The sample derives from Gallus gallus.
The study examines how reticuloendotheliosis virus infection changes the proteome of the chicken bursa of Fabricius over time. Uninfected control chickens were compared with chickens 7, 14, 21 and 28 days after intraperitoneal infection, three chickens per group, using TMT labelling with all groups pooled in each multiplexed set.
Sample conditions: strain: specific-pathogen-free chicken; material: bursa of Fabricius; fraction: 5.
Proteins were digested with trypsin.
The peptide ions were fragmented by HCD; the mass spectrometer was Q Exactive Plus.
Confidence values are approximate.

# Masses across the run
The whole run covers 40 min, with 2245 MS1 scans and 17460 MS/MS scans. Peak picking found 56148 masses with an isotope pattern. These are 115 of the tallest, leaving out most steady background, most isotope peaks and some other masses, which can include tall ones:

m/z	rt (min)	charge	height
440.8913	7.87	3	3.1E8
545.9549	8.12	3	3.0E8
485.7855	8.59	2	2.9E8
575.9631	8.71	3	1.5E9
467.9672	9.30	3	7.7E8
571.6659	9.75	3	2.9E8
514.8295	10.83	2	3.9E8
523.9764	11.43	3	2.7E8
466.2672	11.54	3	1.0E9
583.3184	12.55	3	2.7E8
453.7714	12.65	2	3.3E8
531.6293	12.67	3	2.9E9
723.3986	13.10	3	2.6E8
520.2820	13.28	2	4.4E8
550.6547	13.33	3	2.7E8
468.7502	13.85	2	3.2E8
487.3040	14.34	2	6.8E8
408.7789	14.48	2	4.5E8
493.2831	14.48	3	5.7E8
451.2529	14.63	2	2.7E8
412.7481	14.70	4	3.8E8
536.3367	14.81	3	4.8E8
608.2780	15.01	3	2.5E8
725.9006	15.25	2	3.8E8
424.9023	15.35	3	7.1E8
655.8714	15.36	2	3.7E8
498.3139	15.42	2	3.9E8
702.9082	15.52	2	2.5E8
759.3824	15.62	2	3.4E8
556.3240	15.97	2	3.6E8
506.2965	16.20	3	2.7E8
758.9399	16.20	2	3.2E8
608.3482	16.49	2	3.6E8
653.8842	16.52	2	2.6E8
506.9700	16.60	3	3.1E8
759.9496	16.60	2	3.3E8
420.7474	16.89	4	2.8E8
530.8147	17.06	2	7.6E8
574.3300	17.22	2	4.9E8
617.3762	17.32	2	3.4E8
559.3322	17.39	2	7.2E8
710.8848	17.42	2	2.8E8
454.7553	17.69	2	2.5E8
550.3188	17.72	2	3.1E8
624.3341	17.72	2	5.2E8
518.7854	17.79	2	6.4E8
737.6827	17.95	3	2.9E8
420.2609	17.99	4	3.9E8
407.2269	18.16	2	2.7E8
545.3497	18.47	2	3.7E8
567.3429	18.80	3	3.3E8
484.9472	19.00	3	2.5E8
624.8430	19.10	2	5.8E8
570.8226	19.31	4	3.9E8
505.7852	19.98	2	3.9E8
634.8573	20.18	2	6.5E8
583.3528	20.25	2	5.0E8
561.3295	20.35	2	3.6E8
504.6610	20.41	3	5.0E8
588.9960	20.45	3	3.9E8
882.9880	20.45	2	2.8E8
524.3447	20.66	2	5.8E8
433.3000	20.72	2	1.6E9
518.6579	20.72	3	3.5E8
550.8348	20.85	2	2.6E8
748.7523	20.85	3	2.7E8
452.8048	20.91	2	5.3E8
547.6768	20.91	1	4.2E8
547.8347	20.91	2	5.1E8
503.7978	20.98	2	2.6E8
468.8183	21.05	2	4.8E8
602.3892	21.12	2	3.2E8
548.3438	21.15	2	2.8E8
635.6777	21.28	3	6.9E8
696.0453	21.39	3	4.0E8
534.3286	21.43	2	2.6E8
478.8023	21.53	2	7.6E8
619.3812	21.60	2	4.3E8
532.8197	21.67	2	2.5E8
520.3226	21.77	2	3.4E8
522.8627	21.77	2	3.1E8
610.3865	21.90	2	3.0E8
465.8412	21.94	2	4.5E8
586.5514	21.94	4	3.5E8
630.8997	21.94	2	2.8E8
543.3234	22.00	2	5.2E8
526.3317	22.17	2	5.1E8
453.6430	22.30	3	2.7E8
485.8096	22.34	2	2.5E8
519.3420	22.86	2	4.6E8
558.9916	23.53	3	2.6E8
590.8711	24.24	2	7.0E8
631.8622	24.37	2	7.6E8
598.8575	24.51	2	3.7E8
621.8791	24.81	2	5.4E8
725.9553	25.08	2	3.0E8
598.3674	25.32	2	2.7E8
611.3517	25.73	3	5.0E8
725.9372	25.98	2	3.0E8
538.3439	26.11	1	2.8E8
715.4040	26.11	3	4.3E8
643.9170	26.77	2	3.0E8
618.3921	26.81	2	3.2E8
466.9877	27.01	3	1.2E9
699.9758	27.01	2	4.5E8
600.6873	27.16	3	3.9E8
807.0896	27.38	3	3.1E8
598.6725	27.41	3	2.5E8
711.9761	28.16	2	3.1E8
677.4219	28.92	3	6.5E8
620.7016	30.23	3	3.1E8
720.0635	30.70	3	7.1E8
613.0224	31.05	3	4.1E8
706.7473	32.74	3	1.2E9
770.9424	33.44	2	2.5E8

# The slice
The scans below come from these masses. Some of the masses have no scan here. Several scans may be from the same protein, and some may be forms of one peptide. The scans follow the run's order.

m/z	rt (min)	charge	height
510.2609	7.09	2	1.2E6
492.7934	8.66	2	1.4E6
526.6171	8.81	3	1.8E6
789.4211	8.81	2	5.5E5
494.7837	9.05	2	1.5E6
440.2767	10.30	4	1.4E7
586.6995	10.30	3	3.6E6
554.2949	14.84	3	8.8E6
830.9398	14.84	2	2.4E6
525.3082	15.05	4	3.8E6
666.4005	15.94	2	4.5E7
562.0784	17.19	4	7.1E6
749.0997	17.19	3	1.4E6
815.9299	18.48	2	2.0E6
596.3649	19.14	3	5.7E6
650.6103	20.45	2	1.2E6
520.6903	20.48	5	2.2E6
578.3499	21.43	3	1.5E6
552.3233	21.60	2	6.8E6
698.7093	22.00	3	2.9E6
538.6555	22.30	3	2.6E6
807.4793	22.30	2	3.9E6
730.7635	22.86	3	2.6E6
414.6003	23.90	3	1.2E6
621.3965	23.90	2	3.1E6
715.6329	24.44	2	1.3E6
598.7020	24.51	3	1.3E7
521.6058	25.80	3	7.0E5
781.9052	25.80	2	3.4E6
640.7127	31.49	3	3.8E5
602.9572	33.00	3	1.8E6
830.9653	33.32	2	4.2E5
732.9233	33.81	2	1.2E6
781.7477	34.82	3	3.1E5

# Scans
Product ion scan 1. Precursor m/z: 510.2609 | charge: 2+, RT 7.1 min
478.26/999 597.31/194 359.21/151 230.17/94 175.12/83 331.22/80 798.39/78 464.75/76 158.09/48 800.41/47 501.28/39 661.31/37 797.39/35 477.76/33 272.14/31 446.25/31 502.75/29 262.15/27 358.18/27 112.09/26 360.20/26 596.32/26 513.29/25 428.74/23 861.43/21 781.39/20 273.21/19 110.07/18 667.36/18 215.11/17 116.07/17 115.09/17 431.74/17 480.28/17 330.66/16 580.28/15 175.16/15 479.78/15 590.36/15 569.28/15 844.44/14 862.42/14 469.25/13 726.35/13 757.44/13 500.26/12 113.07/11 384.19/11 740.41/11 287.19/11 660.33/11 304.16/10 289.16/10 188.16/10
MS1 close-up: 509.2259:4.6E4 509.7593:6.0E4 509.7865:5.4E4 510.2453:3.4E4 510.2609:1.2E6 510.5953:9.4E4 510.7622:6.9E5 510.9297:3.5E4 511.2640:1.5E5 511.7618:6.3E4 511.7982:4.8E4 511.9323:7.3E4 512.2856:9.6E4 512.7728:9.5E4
Marked peaks: 112.09 -> Imm-R-17, 158.09 -> y1-17, 175.12 -> y1, 215.11 -> y2-17, 230.17 -> tag ion, 272.14 -> y3-17, 289.16 -> y3, 331.22 -> a1, 359.21 -> b1, 360.20 -> y4, 478.26 -> p-64^2, 500.26 -> y6-64, 513.29 -> b3, 596.32 -> b4-64, 597.31 -> y7-64, 660.33 -> b4, 661.31 -> y7, 667.36 -> b5-64
Rank 1: (tmt)-EPGM(ox)AGGR
Reliability: 98%
Next best: -
From: Interferon regulatory factor 2 binding protein 2 (IRF2BP2, A0A8V0XZF3)

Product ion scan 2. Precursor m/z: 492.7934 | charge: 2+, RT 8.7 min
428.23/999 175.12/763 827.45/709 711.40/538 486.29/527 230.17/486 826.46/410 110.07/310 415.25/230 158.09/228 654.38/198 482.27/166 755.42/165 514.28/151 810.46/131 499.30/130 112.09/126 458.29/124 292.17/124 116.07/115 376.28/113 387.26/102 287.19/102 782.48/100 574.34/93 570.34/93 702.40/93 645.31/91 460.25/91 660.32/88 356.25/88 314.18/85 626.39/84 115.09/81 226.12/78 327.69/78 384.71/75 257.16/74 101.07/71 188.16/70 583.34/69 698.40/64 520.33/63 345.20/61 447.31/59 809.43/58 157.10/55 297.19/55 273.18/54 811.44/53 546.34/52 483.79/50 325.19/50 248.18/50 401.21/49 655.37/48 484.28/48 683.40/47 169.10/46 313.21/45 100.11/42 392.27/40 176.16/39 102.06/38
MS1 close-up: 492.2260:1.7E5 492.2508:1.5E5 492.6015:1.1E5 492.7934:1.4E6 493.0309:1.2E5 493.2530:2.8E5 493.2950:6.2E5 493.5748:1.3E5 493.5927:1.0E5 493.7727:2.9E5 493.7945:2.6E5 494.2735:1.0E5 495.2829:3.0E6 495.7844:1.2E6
Marked peaks: 101.07 -> Imm-Q, 112.09 -> Imm-R-17, 158.09 -> y1-17, 175.12 -> y1, 226.12 -> PAG internal, 230.17 -> tag ion, 257.16 -> y2-17, 287.19 -> b1, 314.18 -> y3-17, 325.19 -> PAGV internal, 387.26 -> a2, 415.25 -> b2, 458.29 -> a3, 482.27 -> y5-17, 483.79 -> p-18^2, 484.28 -> p-17^2, 486.29 -> b3, 499.30 -> y5, 570.34 -> y6, 583.34 -> b4, 626.39 -> a5, 654.38 -> b5, 683.40 -> a6, 698.40 -> y7, 711.40 -> b6
Rank 1: (tmt)-GQAPAGVR
Reliability: 99%
Next best: -
From: Peroxisomal membrane protein PEX14-like KPWE domain-containing protein (A0A8V0Z2E7)

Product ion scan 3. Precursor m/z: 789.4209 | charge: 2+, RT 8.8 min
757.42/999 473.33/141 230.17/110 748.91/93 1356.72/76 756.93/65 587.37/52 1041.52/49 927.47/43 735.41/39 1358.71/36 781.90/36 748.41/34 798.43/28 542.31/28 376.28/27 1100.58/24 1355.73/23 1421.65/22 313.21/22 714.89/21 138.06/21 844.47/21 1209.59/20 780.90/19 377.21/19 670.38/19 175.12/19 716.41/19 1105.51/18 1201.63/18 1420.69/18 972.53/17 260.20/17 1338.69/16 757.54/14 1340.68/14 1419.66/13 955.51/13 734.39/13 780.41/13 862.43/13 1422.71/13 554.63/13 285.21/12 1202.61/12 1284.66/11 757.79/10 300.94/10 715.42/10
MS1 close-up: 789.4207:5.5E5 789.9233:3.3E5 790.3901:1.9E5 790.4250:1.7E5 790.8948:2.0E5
Marked peaks: 230.17 -> tag ion, 376.28 -> y1, 377.21 -> b1, 473.33 -> y2, 542.31 -> b3-64, 587.37 -> y3, 670.38 -> b4-64, 716.41 -> y4, 757.42 -> p-64^2, 780.41 -> p-18^2, 780.90 -> p-17^2, 798.43 -> b5-64, 844.47 -> y5, 862.43 -> b5, 927.47 -> b6-64, 955.51 -> y6-17, 972.53 -> y6, 1041.52 -> b7-64, 1100.58 -> y7, 1105.51 -> b7, 1201.63 -> y8
Rank 1: (tmt)-M(ox)TQQQENPK(tmt)
Reliability: 99%
Next best: -
From: Protein flightless-1 homolog (RCJMB04_5c11, Q5ZLR0)

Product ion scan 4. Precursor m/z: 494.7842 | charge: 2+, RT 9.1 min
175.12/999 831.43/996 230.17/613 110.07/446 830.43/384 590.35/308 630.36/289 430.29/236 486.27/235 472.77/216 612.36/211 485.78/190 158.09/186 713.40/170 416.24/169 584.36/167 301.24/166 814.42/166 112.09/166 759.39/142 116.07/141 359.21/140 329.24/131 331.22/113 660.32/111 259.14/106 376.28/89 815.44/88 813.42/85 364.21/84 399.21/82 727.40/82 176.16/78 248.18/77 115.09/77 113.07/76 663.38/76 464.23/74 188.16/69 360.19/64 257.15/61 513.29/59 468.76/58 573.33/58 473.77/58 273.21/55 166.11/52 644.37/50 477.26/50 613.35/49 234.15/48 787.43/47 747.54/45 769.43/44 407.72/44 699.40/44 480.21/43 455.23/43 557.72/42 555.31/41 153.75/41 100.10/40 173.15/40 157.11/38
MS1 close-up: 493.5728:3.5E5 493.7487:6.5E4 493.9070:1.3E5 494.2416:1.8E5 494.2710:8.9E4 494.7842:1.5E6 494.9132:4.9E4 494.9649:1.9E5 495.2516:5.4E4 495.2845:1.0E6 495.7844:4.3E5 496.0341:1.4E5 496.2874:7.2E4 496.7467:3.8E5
Marked peaks: 112.09 -> Imm-R-17, 157.11 -> y1-18, 158.09 -> y1-17, 175.12 -> y1, 230.17 -> tag ion, 259.14 -> y2-17, 331.22 -> a1, 359.21 -> b1, 360.19 -> y3-17, 416.24 -> b2, 485.78 -> p-18^2, 486.27 -> p-17^2, 513.29 -> b3, 573.33 -> y5, 584.36 -> a4, 612.36 -> b4, 630.36 -> y6, 713.40 -> b5
Rank 1: (tmt)-EGPVTTR
Reliability: 90%
Next best: -
From: Keratin, type I cytoskeletal 14 (KRT17, A0A8V0ZTH6) (or a close relative)

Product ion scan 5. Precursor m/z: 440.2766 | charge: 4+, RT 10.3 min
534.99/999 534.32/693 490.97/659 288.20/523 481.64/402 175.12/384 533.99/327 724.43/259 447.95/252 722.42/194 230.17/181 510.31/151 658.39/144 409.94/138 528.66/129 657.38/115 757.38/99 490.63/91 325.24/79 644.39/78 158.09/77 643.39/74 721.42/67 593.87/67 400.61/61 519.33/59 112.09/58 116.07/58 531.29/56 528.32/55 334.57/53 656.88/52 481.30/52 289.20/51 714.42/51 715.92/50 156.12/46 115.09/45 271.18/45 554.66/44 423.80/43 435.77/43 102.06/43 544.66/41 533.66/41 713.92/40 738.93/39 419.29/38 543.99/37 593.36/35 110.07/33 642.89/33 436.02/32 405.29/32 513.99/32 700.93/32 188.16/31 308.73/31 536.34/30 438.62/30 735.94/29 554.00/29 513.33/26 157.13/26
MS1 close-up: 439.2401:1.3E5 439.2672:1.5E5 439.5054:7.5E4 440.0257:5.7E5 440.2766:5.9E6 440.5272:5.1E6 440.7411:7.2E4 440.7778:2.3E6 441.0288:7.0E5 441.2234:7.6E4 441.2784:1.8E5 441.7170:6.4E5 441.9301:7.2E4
Marked peaks: 102.06 -> Imm-E, 112.09 -> Imm-R-17, 158.09 -> y1-17, 175.12 -> y1, 230.17 -> tag ion, 271.18 -> y2-17, 288.20 -> y2, 334.57 -> b3^3, 409.94 -> b5^3, 435.77 -> p-18^4, 436.02 -> p-17^4, 447.95 -> b6^3, 490.97 -> b7^3, 528.66 -> b8^3, 531.29 -> y4, 735.94 -> b7^2, 757.38 -> y6
Rank 1: (tmt)-GK(tmt)K(tmt)PENELR
Reliability: 95%
Next best: -
From: Dehydrogenase/reductase 7 (DHRS7, A0A8V0Z0D4)

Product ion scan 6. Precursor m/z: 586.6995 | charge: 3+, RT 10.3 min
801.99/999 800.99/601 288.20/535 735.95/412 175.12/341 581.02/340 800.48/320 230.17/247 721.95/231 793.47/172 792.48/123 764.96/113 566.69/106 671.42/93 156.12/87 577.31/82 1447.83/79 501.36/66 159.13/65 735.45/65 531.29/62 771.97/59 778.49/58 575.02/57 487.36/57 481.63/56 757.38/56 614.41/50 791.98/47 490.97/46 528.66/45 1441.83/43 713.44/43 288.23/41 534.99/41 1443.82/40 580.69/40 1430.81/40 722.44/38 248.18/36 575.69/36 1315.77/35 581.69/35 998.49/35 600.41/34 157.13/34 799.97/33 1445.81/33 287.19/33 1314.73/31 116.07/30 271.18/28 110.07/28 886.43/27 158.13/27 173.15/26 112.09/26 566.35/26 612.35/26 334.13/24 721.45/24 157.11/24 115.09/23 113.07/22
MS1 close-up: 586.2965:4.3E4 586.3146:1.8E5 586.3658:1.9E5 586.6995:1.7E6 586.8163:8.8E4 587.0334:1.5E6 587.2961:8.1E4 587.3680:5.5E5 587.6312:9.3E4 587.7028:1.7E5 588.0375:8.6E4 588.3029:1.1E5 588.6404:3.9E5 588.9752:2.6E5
Same neutral mass as scan 5, in a different charge state and at about the same time. Shared peaks include scan 5's b7^2, y1, y2, y4 and y6.
Marked peaks: 112.09 -> Imm-R-17, 157.11 -> y1-18, 175.12 -> y1, 230.17 -> tag ion, 271.18 -> y2-17, 287.19 -> b1, 288.20 -> y2, 501.36 -> b3^2, 531.29 -> y4, 580.69 -> p-18^3, 581.02 -> p-17^3, 614.41 -> b5^2, 671.42 -> b6^2, 735.95 -> b7^2, 757.38 -> y6, 792.48 -> b8^2
Rank 1: (tmt)-GK(tmt)K(tmt)PENELR
Reliability: 99%
Next best: -
From: Dehydrogenase/reductase 7 (DHRS7, A0A8V0Z0D4)

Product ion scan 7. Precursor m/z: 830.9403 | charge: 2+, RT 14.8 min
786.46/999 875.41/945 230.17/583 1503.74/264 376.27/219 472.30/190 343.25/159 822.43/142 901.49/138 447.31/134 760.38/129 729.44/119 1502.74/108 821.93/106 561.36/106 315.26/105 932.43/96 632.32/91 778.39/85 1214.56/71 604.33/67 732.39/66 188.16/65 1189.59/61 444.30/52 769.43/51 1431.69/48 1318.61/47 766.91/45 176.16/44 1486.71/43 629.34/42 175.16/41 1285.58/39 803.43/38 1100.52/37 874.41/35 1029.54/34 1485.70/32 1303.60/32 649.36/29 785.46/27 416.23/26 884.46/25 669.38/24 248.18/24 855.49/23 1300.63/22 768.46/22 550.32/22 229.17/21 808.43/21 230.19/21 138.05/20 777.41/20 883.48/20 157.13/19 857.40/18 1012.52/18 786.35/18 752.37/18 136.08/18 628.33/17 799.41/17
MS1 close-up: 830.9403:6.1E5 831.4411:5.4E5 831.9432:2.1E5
Marked peaks: 230.17 -> tag ion, 315.26 -> a1, 343.25 -> b1, 376.27 -> y1, 444.30 -> a2, 447.31 -> y2, 472.30 -> b2, 561.36 -> y3, 604.33 -> a3, 632.32 -> b3, 729.44 -> y5, 732.39 -> a4, 760.38 -> b4, 769.43 -> y6-17, 786.46 -> y6, 821.93 -> p-18^2, 822.43 -> p-17^2, 857.40 -> b5-18, 875.41 -> b5, 884.46 -> y7-17, 901.49 -> y7, 932.43 -> b6, 1012.52 -> y8-17, 1029.54 -> y8, 1100.52 -> b8, 1189.59 -> y9, 1214.56 -> b9, 1285.58 -> b10, 1300.63 -> y10-18, 1318.61 -> y10
Rank 1: (tmt)-LEC(cam)QN(deam)GPANAK(tmt)
Reliability: 99%
Next best: -
From: RRP1B protein (RCJMB04_2g2, Q5F481)

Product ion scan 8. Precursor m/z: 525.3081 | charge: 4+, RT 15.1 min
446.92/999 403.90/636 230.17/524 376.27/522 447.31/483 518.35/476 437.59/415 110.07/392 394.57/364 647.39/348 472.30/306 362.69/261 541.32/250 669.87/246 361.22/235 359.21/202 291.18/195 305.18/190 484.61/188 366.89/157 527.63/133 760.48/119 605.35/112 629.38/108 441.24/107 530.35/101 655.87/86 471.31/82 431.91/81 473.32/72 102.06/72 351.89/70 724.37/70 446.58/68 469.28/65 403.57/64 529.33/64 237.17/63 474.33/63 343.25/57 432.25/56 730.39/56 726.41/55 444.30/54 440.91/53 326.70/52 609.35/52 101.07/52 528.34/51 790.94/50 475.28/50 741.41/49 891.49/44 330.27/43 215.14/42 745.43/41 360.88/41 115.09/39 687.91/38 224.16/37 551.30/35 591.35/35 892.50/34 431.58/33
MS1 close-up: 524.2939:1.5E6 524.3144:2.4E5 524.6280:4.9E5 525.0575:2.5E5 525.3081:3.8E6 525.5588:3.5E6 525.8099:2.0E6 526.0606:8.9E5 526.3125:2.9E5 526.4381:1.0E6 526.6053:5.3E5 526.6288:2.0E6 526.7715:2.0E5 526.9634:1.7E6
Marked peaks: 101.07 -> Imm-Q, 102.06 -> Imm-E, 110.07 -> Imm-H, 224.16 -> y2^2, 230.17 -> tag ion, 305.18 -> b3^2, 359.21 -> b1, 361.22 -> b5^3, 362.69 -> b4^2, 376.27 -> y1, 403.90 -> b6^3, 444.30 -> a2, 446.92 -> b7^3, 447.31 -> y2, 472.30 -> b2, 484.61 -> b8^3, 518.35 -> y3, 527.63 -> b9^3, 541.32 -> b5^2, 551.30 -> b10^3, 591.35 -> b3-18, 605.35 -> b6^2, 609.35 -> b3, 629.38 -> y4-18, 647.39 -> y4, 669.87 -> b7^2, 687.91 -> y8^2, 726.41 -> b8^2, 730.39 -> DK(tmt)QE internal, 745.43 -> y9^2, 760.48 -> y5, 790.94 -> b9^2
Rank 1: (tmt)-EIHDK(tmt)QELEAAK(tmt)
Reliability: 99%
Next best: -
From: Ankyrin repeat and MYND domain-containing protein 2 (ANKMY2, F1NM13)

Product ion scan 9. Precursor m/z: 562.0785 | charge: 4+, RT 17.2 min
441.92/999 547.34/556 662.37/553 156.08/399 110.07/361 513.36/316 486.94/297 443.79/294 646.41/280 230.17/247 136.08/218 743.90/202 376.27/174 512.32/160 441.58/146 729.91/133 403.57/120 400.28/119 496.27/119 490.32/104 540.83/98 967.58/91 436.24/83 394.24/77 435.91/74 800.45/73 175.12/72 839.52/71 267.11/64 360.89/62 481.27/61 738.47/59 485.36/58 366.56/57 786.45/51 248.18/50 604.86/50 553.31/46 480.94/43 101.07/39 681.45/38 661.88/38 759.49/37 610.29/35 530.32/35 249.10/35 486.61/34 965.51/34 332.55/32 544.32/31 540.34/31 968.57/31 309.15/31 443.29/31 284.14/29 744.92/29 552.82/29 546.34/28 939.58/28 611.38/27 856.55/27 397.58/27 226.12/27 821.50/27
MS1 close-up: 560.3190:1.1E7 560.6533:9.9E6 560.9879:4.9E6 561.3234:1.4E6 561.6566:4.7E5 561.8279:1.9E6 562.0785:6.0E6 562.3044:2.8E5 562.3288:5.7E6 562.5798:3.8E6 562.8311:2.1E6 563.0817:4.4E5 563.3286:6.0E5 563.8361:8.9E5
Marked peaks: 101.07 -> Imm-Q, 110.07 -> Imm-H, 136.08 -> Imm-Y, 230.17 -> tag ion, 360.89 -> b6^3, 376.27 -> y1, 403.57 -> b7^3, 441.92 -> b8^3, 443.79 -> b4^2, 490.32 -> y2, 496.27 -> b9^3, 512.32 -> b5^2, 530.32 -> y3-17, 540.83 -> b6^2, 547.34 -> y3, 604.86 -> b7^2, 646.41 -> y4, 662.37 -> b8^2, 743.90 -> b9^2, 759.49 -> y5, 800.45 -> b10^2
Rank 1: (tmt)-ALK(tmt)DHGQDYLVGNK(tmt)
Reliability: 99%
Next best: -
From: Glutathione S-transferase (Q08393)

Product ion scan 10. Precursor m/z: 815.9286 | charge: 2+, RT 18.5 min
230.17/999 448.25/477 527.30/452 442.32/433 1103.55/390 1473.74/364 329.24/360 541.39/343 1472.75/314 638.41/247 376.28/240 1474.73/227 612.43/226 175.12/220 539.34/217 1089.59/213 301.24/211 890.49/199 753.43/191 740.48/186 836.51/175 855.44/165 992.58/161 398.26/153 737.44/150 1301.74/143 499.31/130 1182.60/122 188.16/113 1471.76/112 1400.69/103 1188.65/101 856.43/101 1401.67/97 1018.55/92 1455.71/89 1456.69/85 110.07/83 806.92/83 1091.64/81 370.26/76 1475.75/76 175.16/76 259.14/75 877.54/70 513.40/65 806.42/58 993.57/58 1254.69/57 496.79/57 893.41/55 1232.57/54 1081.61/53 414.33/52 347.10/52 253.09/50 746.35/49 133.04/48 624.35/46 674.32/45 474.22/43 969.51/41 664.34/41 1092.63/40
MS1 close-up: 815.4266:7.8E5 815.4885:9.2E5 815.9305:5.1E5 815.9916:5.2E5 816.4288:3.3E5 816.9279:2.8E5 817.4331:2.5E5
Marked peaks: 133.04 -> Imm-C(cam), 175.12 -> y1, 230.17 -> tag ion, 259.14 -> y2-17, 347.10 -> C(cam)AD internal, 370.26 -> a2, 398.26 -> b2, 448.25 -> y4, 499.31 -> a3, 527.30 -> b3, 624.35 -> b4, 737.44 -> b5, 806.42 -> p-18^2, 806.92 -> p-17^2, 836.51 -> b6, 893.41 -> y8, 1103.55 -> y10, 1182.60 -> b9, 1455.71 -> b12
Rank 1: (tmt)-PAEPLVC(cam)ADTATR at M+1
Reliability: 99%
Next best: -
From: Nuclear receptor 2C2-associated protein (NR2C2AP, A0A8V1AKE0)

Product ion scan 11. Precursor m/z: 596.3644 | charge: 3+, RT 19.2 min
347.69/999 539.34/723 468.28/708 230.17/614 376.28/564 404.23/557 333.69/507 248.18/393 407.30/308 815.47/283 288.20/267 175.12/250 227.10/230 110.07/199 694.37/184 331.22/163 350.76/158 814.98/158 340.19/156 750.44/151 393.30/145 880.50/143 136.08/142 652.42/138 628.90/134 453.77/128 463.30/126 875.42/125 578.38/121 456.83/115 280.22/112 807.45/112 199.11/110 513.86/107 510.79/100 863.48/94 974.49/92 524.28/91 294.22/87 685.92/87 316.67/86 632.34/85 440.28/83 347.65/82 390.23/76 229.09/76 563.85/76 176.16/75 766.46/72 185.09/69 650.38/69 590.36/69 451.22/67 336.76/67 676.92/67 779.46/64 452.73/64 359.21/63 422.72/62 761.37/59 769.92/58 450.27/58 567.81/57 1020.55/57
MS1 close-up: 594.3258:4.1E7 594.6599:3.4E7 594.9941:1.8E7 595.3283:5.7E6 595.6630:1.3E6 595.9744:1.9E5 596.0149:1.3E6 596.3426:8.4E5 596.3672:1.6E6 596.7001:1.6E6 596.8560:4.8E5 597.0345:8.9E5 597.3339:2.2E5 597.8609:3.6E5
Marked peaks: 175.12 -> y1, 230.17 -> tag ion, 288.20 -> y2, 294.22 -> b1^2, 316.67 -> y5^2, 350.76 -> b2^2, 407.30 -> b3^2, 456.83 -> b4^2, 513.86 -> b5^2, 578.38 -> b6^2, 590.36 -> p-18^3, 628.90 -> b7^2, 632.34 -> y5, 676.92 -> b8-18^2, 685.92 -> b8^2, 750.44 -> b9^2, 761.37 -> y6, 875.42 -> y7, 974.49 -> y8
Rank 1: (tmt)-K(tmt)LLVNETNEIR
Reliability: 99%
Next best: -
From: RRP1B protein (RCJMB04_2g2, Q5F481)

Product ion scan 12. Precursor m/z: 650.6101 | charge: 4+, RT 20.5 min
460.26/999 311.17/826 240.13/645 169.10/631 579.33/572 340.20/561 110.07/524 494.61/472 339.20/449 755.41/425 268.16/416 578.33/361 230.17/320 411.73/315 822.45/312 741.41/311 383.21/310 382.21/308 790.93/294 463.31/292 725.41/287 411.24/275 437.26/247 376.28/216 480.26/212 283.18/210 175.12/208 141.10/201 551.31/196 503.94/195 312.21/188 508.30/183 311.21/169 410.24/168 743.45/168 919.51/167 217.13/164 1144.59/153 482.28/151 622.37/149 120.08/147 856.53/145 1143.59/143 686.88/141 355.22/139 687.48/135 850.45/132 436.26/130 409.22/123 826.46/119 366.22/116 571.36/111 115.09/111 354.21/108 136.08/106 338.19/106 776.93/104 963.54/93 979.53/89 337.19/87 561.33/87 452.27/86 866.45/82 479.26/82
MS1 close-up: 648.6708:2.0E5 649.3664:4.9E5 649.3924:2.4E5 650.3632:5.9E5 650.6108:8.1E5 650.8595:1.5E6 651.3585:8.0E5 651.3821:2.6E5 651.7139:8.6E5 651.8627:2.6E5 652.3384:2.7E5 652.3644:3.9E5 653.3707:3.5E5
Marked peaks: 110.07 -> Imm-H, 120.08 -> Imm-F, 230.17 -> tag ion, 268.16 -> AVP internal, 376.28 -> y1, 411.73 -> y5^2, 460.26 -> y6^2, 463.31 -> y2, 503.94 -> b12^3, 561.33 -> b8^2, 578.33 -> y3, 579.33 -> y3 iso1, 686.88 -> b11^2, 725.41 -> y4, 743.45 -> b5, 755.41 -> b12^2, 790.93 -> b13^2, 822.45 -> y5, 856.53 -> b6, 919.51 -> y6
Rank 1: (tmt)-DTLLALHQHGGHAVPPFDSK(tmt) at M+1
Reliability: 99%
Next best: -
From: Interferon regulatory factor 2 binding protein 2 (IRF2BP2, A0A8V0XZF3)

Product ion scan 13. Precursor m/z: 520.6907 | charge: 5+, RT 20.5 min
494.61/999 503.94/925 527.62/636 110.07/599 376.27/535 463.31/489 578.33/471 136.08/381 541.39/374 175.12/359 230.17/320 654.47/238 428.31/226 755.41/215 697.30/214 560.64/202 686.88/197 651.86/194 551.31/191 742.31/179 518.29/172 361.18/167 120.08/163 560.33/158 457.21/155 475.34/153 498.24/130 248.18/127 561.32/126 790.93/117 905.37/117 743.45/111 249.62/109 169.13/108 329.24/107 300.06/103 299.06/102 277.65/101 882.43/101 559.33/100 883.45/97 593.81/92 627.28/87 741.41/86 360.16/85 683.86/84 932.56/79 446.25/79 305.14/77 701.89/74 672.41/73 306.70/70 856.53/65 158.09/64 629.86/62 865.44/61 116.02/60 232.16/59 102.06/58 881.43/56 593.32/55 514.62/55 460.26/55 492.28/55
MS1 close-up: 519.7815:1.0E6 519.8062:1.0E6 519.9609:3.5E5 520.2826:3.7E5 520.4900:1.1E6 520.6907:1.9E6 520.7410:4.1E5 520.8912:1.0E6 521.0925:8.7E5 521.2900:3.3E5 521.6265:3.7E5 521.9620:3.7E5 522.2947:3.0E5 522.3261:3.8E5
Marked peaks: 110.07 -> Imm-H, 120.08 -> Imm-F, 230.17 -> tag ion, 232.16 -> y2^2, 360.16 -> PFD internal, 376.27 -> y1, 446.25 -> b2, 457.21 -> PPFD internal, 460.26 -> y6^2, 463.31 -> y2, 503.94 -> b12^3, 527.62 -> b13^3, 559.33 -> b3, 560.33 -> y3-18, 560.64 -> b14^3, 578.33 -> y3, 629.86 -> b9^2, 672.41 -> b4, 686.88 -> b11^2, 743.45 -> b5, 755.41 -> b12^2, 790.93 -> b13^2, 856.53 -> b6
Rank 1: (tmt)-DTLLALHQHGGHAVPPFDSK(tmt) at M+1
Reliability: 99%
Next best: -
From: Interferon regulatory factor 2 binding protein 2 (IRF2BP2, A0A8V0XZF3)

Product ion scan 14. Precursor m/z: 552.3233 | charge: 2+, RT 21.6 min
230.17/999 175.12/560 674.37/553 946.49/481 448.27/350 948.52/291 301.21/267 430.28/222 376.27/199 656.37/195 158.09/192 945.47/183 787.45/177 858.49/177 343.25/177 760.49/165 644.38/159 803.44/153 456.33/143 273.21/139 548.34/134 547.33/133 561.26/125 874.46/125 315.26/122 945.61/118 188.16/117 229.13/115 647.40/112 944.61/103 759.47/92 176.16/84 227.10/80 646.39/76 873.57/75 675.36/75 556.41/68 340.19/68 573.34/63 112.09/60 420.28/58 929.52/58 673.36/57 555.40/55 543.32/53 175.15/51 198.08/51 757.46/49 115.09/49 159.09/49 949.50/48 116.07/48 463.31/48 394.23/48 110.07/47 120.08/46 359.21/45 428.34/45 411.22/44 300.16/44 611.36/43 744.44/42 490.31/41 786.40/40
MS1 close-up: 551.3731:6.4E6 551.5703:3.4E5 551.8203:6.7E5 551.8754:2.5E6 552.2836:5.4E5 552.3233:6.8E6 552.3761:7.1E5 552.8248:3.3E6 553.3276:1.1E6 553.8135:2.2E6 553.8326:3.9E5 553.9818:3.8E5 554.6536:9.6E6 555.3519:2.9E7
Marked peaks: 112.09 -> Imm-R-17, 120.08 -> Imm-F, 158.09 -> y1-17, 175.12 -> y1, 229.13 -> y2-17, 230.17 -> tag ion, 273.21 -> a1, 300.16 -> y3-17, 301.21 -> b1, 340.19 -> PEL internal, 411.22 -> PELA internal, 420.28 -> a2, 430.28 -> y4, 448.27 -> b2, 543.32 -> p-18^2, 656.37 -> y6, 674.37 -> b4, 786.40 -> y7-17, 787.45 -> b5, 803.44 -> y7, 858.49 -> b6, 929.52 -> b7
Rank 1: (tmt)-AFPELAAR
Reliability: 90%
Next best: -
From: Ecdysoneless cell cycle regulator (ECD, A0A8V0XZQ6)

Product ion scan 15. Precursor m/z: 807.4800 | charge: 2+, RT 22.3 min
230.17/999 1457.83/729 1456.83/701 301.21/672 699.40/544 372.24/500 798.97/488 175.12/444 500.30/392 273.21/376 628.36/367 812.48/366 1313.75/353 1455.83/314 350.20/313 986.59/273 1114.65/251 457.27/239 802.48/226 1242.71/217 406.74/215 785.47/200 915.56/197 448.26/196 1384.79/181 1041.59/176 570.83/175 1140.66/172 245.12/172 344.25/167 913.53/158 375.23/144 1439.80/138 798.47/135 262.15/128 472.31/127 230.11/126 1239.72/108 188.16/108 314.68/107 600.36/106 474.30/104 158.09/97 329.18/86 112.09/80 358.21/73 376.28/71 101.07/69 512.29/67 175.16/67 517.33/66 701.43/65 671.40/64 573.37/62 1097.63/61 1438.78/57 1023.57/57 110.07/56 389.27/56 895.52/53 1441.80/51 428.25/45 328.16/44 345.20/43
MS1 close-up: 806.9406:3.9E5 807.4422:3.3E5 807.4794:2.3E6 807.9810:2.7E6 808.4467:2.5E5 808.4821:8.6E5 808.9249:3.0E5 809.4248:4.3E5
Marked peaks: 101.07 -> Imm-Q, 112.09 -> Imm-R-17, 158.09 -> y1-17, 175.12 -> y1, 230.11 -> TQ internal, 230.17 -> tag ion, 245.12 -> y2-17, 262.15 -> y2, 273.21 -> a1, 301.21 -> b1, 328.16 -> AQQ internal, 329.18 -> TQV internal, 344.25 -> a2, 358.21 -> y3-17, 372.24 -> b2, 375.23 -> y3, 428.25 -> TQVV internal, 472.31 -> a3, 474.30 -> y4, 500.30 -> b3, 573.37 -> y5, 600.36 -> a4, 628.36 -> b4, 671.40 -> a5, 699.40 -> b5, 701.43 -> y6, 798.47 -> p-18^2, 798.97 -> p-17^2, 802.48 -> y7, 812.48 -> b6, 895.52 -> b7-18, 913.53 -> b7, 915.56 -> y8, 986.59 -> y9, 1023.57 -> b8-18, 1041.59 -> b8, 1097.63 -> y10-17, 1114.65 -> y10, 1140.66 -> b9, 1239.72 -> b10, 1242.71 -> y11, 1313.75 -> y12
Rank 1: (tmt)-AAQQAITQVVISR
Reliability: 99%
Next best: -
From: Sidoreflexin (SFXN1, A0A8V0YEH8)

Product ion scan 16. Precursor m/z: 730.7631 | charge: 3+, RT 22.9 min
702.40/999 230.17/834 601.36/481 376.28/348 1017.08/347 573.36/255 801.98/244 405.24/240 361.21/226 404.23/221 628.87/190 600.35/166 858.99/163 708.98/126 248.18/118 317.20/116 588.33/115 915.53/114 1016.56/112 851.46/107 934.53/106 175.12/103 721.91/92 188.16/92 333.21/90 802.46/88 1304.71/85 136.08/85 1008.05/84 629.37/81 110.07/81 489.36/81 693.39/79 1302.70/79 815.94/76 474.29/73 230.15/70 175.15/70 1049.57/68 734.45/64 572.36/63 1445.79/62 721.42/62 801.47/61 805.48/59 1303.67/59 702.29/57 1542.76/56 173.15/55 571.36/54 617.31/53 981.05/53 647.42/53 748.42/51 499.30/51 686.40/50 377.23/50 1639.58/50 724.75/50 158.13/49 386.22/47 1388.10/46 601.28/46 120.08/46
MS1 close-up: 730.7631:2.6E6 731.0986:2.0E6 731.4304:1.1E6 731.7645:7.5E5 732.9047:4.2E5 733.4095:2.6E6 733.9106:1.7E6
Marked peaks: 230.17 -> tag ion, 333.21 -> a1, 361.21 -> b1, 376.28 -> y1, 474.29 -> b2, 489.36 -> y2, 571.36 -> b6^2, 572.36 -> VK(tmt)D internal, 588.33 -> b3, 628.87 -> b7^2, 647.42 -> y4, 693.39 -> b8^2, 724.75 -> p-18^3, 734.45 -> y5, 801.98 -> y11^2, 805.48 -> y6, 815.94 -> b11^2, 851.46 -> b12^2, 858.99 -> y12^2, 915.53 -> y13^2, 934.53 -> y7, 1049.57 -> y8
Rank 1: (tmt)-MINPVK(tmt)DEASSAIK(tmt)
Reliability: 99%
Next best: -
From: Syntaxin-17 (STX17, A0A8V0XXS1)

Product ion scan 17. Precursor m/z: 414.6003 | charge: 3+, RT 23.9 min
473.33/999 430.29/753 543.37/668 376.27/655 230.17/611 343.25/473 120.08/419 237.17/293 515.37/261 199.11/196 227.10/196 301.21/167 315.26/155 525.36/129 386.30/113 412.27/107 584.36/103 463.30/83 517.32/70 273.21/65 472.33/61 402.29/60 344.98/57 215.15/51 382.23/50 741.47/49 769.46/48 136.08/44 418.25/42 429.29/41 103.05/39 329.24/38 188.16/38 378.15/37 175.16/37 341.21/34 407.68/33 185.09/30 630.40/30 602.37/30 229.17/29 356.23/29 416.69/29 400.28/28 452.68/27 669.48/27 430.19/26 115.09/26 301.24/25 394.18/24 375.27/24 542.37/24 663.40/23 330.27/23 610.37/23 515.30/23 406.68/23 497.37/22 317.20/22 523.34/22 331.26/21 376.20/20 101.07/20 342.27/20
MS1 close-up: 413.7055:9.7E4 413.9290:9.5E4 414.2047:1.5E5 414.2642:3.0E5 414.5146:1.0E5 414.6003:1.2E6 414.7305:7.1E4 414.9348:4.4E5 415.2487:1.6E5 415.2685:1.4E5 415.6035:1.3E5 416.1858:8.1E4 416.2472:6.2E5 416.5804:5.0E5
Marked peaks: 199.11 -> PE-28 internal, 227.10 -> PE internal, 230.17 -> tag ion, 237.17 -> y2^2, 315.26 -> a1, 341.21 -> y4-18^2, 343.25 -> b1, 376.27 -> y1, 402.29 -> a2, 412.27 -> b2-18, 430.29 -> b2, 473.33 -> y2, 515.37 -> a3, 525.36 -> b3-18, 543.37 -> b3, 584.36 -> y3-18, 602.37 -> y3, 741.47 -> a5, 769.46 -> b5
Rank 1: (tmt)-LSIPEPK(tmt)
Reliability: 90%
Next best: -
From: DENN domain containing 1A (DENND1A, A0A8V1A8C2)

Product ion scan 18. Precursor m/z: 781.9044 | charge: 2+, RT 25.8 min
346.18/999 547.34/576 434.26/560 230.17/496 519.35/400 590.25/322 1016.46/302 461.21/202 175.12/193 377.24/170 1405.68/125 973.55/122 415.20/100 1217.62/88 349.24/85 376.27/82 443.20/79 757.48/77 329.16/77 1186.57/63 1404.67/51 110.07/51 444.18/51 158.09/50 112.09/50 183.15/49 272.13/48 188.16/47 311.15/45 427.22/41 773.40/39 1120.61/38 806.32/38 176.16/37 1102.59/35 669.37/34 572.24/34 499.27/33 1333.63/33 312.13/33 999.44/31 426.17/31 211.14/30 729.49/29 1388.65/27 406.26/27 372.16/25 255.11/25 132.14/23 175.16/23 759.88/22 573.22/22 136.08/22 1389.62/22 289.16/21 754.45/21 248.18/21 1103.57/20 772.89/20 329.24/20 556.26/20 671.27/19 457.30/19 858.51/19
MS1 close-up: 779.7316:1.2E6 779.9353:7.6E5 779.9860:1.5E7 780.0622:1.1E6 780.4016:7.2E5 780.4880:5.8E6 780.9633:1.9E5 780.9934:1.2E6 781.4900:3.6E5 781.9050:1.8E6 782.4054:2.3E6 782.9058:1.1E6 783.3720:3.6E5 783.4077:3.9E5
Marked peaks: 112.09 -> Imm-R-17, 158.09 -> y1-17, 175.12 -> y1, 183.15 -> IP-28 internal, 211.14 -> IP internal, 230.17 -> tag ion, 272.13 -> y2-17, 289.16 -> y2, 329.16 -> y3-17, 346.18 -> y3, 349.24 -> a1, 377.24 -> b1, 406.26 -> a2, 427.22 -> PITD internal, 434.26 -> b2, 443.20 -> y4-18, 444.18 -> y4-17, 461.21 -> y4, 519.35 -> a3, 547.34 -> b3, 556.26 -> PITDE internal, 572.24 -> y5-18, 573.22 -> y5-17, 590.25 -> y5, 729.49 -> a5, 757.48 -> b5, 806.32 -> y7, 973.55 -> b7, 999.44 -> y9-17, 1016.46 -> y9, 1102.59 -> b8, 1186.57 -> y11, 1217.62 -> b9
Rank 1: (tmt)-FGIPITDEN(deam)GNR
Reliability: 99%
Next best: -
From: Sidoreflexin (SFXN1, A0A8V0YEH8)

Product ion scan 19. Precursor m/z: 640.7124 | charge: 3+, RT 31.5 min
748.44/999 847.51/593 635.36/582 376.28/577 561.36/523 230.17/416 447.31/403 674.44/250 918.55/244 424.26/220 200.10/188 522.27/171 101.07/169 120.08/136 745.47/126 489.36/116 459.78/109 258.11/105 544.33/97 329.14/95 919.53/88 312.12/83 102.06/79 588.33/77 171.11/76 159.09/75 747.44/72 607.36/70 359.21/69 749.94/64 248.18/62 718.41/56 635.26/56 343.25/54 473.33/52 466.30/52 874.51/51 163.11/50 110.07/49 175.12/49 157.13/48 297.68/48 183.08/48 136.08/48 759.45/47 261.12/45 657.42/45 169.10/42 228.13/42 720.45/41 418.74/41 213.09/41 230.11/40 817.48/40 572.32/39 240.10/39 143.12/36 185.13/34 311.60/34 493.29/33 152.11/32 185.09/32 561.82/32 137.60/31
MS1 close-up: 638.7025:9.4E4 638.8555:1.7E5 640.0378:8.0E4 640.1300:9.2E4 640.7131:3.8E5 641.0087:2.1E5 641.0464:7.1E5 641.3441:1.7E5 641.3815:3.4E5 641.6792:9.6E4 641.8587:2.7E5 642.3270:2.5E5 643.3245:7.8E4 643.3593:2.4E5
Marked peaks: 101.07 -> Imm-Q, 102.06 -> Imm-E, 136.08 -> Imm-Y, 143.12 -> VA-28 internal, 171.11 -> VA internal, 200.10 -> AQ internal, 228.13 -> LN internal, 230.11 -> QE-28 internal, 230.17 -> tag ion, 240.10 -> QE-18 internal, 258.11 -> QE internal, 329.14 -> AQE internal, 359.21 -> b1, 376.28 -> y1, 447.31 -> y2, 493.29 -> y7-17^2, 522.27 -> b2, 544.33 -> y3-17, 561.36 -> y3, 607.36 -> a3, 635.36 -> b3, 657.42 -> y4-17, 674.44 -> y4, 720.45 -> a4, 745.47 -> y5, 748.44 -> b4, 847.51 -> b5, 874.51 -> y6, 918.55 -> b6
Rank 1: (tmt)-EYLIVAQEALNAK(tmt)
Reliability: 99%
Next best: -
From: WWC family member 3 (WWC3, A0A8V0X830)

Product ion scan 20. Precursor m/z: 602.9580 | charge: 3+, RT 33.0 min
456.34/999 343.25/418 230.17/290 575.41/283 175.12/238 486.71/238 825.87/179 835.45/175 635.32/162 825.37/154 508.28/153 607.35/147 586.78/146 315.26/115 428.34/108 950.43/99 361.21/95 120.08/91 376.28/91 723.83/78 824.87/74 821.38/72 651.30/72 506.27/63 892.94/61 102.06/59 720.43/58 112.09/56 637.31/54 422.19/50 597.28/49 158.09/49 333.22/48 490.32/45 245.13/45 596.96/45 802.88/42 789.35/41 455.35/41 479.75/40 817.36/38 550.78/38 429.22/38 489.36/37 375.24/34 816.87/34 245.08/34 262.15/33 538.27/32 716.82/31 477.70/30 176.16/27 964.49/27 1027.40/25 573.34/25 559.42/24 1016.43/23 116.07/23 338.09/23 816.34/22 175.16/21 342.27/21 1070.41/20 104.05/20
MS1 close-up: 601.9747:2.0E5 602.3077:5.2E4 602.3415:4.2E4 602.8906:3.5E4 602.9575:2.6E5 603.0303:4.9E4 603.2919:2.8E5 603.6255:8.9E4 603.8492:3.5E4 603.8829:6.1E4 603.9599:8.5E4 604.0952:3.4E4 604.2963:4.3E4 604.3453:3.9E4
Marked peaks: 102.06 -> Imm-E, 104.05 -> Imm-M, 112.09 -> Imm-R-17, 120.08 -> Imm-F, 158.09 -> y1-17, 175.12 -> y1, 230.17 -> tag ion, 245.13 -> y2-17, 262.15 -> y2, 333.22 -> a1, 338.09 -> DE(na)A internal, 361.21 -> b1, 375.24 -> y3, 477.70 -> y8-18^2, 486.71 -> y8^2, 506.27 -> y4, 508.28 -> b2, 596.96 -> p-18^3, 597.28 -> p-17^3, 607.35 -> b3, 635.32 -> y5, 720.43 -> b4, 723.83 -> y12^2, 821.38 -> y7, 835.45 -> b5, 1070.41 -> y9-17
Rank 1: (tmt)-MFVLDEADEMLSR + a sodium ion in place of a proton (+21.982 Da) (site open)
Reliability: 45%
Next best: (tmt)-MFVLDEADEMISR with a sodium ion in place of a proton (+21.982 Da); the site is not settled (confidence 45%)
These differ only by I and L, which have the same mass.
From: Eukaryotic initiation factor 4A-II (EIF4A2, Q8JFP1)

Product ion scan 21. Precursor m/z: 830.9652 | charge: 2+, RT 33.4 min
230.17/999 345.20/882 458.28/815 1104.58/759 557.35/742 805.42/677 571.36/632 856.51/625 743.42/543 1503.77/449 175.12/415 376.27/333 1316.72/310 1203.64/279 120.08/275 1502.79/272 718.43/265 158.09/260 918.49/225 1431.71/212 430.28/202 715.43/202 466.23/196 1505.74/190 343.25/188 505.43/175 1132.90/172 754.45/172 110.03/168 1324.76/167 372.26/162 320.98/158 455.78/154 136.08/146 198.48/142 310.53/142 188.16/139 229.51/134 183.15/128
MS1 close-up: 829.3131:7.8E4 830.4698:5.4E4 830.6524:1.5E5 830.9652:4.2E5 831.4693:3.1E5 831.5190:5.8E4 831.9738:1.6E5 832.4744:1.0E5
Marked peaks: 136.08 -> Imm-Y, 158.09 -> y1-17, 175.12 -> y1, 230.17 -> tag ion, 345.20 -> b1, 430.28 -> a2, 458.28 -> b2, 466.23 -> y3, 557.35 -> b3, 715.43 -> a4, 743.42 -> b4, 805.42 -> y6, 856.51 -> b5, 918.49 -> y7, 1104.58 -> y8, 1203.64 -> y9, 1316.72 -> y10
Rank 1: (tmt)-DLVWLPIEQYR
Reliability: 99%
Next best: -
From: Autophagy related 2A (ATG2A, A0A1D5P759)

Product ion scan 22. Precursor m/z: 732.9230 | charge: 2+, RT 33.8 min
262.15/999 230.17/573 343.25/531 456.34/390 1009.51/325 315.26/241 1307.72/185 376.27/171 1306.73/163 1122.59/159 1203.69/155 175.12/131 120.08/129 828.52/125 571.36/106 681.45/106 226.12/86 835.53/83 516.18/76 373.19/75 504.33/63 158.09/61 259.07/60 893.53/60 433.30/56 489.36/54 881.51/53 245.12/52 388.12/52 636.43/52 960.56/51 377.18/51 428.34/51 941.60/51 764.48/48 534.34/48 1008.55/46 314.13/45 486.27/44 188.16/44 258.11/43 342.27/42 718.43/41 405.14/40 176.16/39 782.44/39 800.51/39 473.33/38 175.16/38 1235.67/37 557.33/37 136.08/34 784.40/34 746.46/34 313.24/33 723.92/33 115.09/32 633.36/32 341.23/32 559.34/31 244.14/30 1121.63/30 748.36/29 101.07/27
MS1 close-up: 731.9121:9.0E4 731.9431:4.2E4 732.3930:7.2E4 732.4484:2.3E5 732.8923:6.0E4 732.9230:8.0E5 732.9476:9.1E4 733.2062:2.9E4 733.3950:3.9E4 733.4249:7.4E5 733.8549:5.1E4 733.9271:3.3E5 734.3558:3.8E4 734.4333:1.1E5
Marked peaks: 101.07 -> Imm-Q, 120.08 -> Imm-F, 158.09 -> y1-17, 175.12 -> y1, 226.12 -> PQ internal, 230.17 -> tag ion, 244.14 -> y2-18, 245.12 -> y2-17, 262.15 -> y2, 315.26 -> a1, 343.25 -> b1, 373.19 -> PQF internal, 377.18 -> y3, 428.34 -> a2, 456.34 -> b2, 486.27 -> LPQF internal, 681.45 -> b4, 723.92 -> p-18^2, 784.40 -> y6, 828.52 -> b5, 941.60 -> b6, 1009.51 -> y8, 1122.59 -> y9, 1203.69 -> b8
Rank 1: (tmt)-ILPQFIFN(deam)SR
Reliability: 99%
Next best: -
From: Eukaryotic translation initiation factor 5B (EIF5B, A0A8V0YTY9)

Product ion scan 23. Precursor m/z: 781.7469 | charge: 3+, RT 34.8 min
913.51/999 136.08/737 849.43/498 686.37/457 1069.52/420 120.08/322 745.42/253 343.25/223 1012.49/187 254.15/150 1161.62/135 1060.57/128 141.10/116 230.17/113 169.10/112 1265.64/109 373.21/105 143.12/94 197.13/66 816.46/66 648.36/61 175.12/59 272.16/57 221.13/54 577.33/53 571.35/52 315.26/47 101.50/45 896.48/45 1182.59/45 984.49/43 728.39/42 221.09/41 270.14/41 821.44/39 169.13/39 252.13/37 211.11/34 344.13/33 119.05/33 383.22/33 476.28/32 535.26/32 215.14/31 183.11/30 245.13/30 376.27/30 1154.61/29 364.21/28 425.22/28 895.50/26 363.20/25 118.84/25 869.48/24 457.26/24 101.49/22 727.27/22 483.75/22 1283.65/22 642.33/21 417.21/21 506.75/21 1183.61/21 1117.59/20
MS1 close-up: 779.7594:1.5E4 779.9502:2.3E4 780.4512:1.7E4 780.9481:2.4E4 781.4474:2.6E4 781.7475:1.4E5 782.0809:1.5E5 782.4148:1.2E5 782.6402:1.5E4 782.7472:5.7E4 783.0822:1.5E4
Marked peaks: 120.08 -> Imm-F, 136.08 -> Imm-Y, 141.10 -> PA-28 internal, 169.10 -> PA internal, 175.12 -> y1, 197.13 -> IT-18 internal, 215.14 -> IT internal, 221.09 -> YG internal, 230.17 -> tag ion, 245.13 -> y2-17, 252.13 -> PAT-18 internal, 254.15 -> GIT-18 internal, 270.14 -> PAT internal, 272.16 -> GIT internal, 315.26 -> a1, 343.25 -> b1, 344.13 -> PMD internal, 363.20 -> y3, 364.21 -> y7-18^2, 373.21 -> y7^2, 383.22 -> PATL internal, 417.21 -> TFPA internal, 457.26 -> y9^2, 476.28 -> y4, 571.35 -> b3, 577.33 -> y5, 648.36 -> y6, 686.37 -> b4, 727.27 -> PMDYYG internal, 728.39 -> y7-17, 745.42 -> y7, 816.46 -> y8, 821.44 -> a5, 849.43 -> b5, 895.50 -> y9-18, 896.48 -> y9-17, 913.51 -> y9, 984.49 -> a6, 1012.49 -> b6, 1060.57 -> y10, 1069.52 -> b7, 1154.61 -> a8, 1161.62 -> y11, 1182.59 -> b8, 1265.64 -> b9-18, 1283.65 -> b9
Rank 1: (tmt)-LPMDYYGITFPAPATLTSR
Reliability: 99%
Next best: -
From: Ubiquitin associated protein 2 (UBAP2, A0A8V0YHU8)

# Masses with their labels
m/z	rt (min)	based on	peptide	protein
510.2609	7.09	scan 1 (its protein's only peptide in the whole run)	(tmt)-EPGM(ox)AGGR	IRF2BP2 (rests on one peptide)
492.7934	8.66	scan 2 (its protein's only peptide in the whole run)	(tmt)-GQAPAGVR	Peroxisomal membrane protein PEX14-like KPWE domain-containing protein (A0A8V0Z2E7) (rests on one peptide)
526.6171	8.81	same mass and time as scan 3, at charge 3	(tmt)-M(ox)TQQQENPK(tmt)	Protein flightless-1 homolog (Q5ZLR0)
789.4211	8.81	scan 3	(tmt)-M(ox)TQQQENPK(tmt)	Protein flightless-1 homolog (Q5ZLR0)
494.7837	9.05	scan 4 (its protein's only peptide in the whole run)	(tmt)-EGPVTTR	KRT17 (or a close relative) (rests on one peptide)
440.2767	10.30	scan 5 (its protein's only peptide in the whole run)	(tmt)-GK(tmt)K(tmt)PENELR	DHRS7 (rests on one peptide)
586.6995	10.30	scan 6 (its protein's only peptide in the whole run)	(tmt)-GK(tmt)K(tmt)PENELR	DHRS7 (rests on one peptide)
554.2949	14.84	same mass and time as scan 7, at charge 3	(tmt)-LEC(cam)QN(deam)GPANAK(tmt)	RRP1B protein (Q5F481)
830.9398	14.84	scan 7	(tmt)-LEC(cam)QN(deam)GPANAK(tmt)	RRP1B protein (Q5F481)
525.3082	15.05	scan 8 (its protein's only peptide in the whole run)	(tmt)-EIHDK(tmt)QELEAAK(tmt)	ANKMY2 (rests on one peptide)
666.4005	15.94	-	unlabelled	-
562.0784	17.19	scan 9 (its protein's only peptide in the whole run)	(tmt)-ALK(tmt)DHGQDYLVGNK(tmt)	Glutathione S-transferase (Q08393) (rests on one peptide)
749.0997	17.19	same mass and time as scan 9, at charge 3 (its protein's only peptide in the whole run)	(tmt)-ALK(tmt)DHGQDYLVGNK(tmt)	Glutathione S-transferase (Q08393) (rests on one peptide)
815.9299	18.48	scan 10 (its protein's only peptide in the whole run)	(tmt)-PAEPLVC(cam)ADTATR at M+1	NR2C2AP (rests on one peptide)
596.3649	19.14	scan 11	(tmt)-K(tmt)LLVNETNEIR	RRP1B protein (Q5F481)
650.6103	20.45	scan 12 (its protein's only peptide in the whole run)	(tmt)-DTLLALHQHGGHAVPPFDSK(tmt) at M+1	IRF2BP2 (rests on one peptide)
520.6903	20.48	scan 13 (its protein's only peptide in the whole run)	(tmt)-DTLLALHQHGGHAVPPFDSK(tmt) at M+1	IRF2BP2 (rests on one peptide)
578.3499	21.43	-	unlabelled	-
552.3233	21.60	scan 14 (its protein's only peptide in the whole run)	(tmt)-AFPELAAR	ECD (rests on one peptide)
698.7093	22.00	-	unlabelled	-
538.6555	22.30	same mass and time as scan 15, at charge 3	(tmt)-AAQQAITQVVISR	SFXN1
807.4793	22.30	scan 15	(tmt)-AAQQAITQVVISR	SFXN1
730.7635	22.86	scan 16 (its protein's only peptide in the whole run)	(tmt)-MINPVK(tmt)DEASSAIK(tmt)	STX17 (rests on one peptide)
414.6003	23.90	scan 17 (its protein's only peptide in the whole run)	(tmt)-LSIPEPK(tmt)	DENND1A (rests on one peptide)
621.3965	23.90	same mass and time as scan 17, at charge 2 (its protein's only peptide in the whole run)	(tmt)-LSIPEPK(tmt)	DENND1A (rests on one peptide)
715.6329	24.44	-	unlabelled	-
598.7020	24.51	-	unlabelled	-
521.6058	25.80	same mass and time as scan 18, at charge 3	(tmt)-FGIPITDEN(deam)GNR	SFXN1
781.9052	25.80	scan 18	(tmt)-FGIPITDEN(deam)GNR	SFXN1
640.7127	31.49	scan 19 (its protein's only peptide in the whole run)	(tmt)-EYLIVAQEALNAK(tmt)	WWC3 (rests on one peptide)
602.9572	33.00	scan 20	(tmt)-MFVLDEADEMLSR and a sodium ion in place of a proton (+21.982 Da), position not fixed by the fragments (I or L uncertain)	EIF4A2
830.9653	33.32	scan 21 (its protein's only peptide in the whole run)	(tmt)-DLVWLPIEQYR	ATG2A (rests on one peptide)
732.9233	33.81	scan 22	(tmt)-ILPQFIFN(deam)SR	EIF5B
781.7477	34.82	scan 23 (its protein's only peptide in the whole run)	(tmt)-LPMDYYGITFPAPATLTSR	UBAP2 (rests on one peptide)

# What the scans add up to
- Scans 1, 12 and 13: 2 peptides of Interferon regulatory factor 2 binding protein 2 (IRF2BP2, A0A8V0XZF3). These scans cover residues 293-312 and 316-323 of its 574 residues.
- Scans 7 and 11: 2 peptides of RRP1B protein (RCJMB04_2g2, Q5F481). These scans cover residues 444-454 and 497-507 of its 755 residues.
- Scans 15 and 18: 2 peptides of Sidoreflexin (SFXN1, A0A8V0YEH8). These scans cover residues 245-256 and 263-275 of its 364 residues.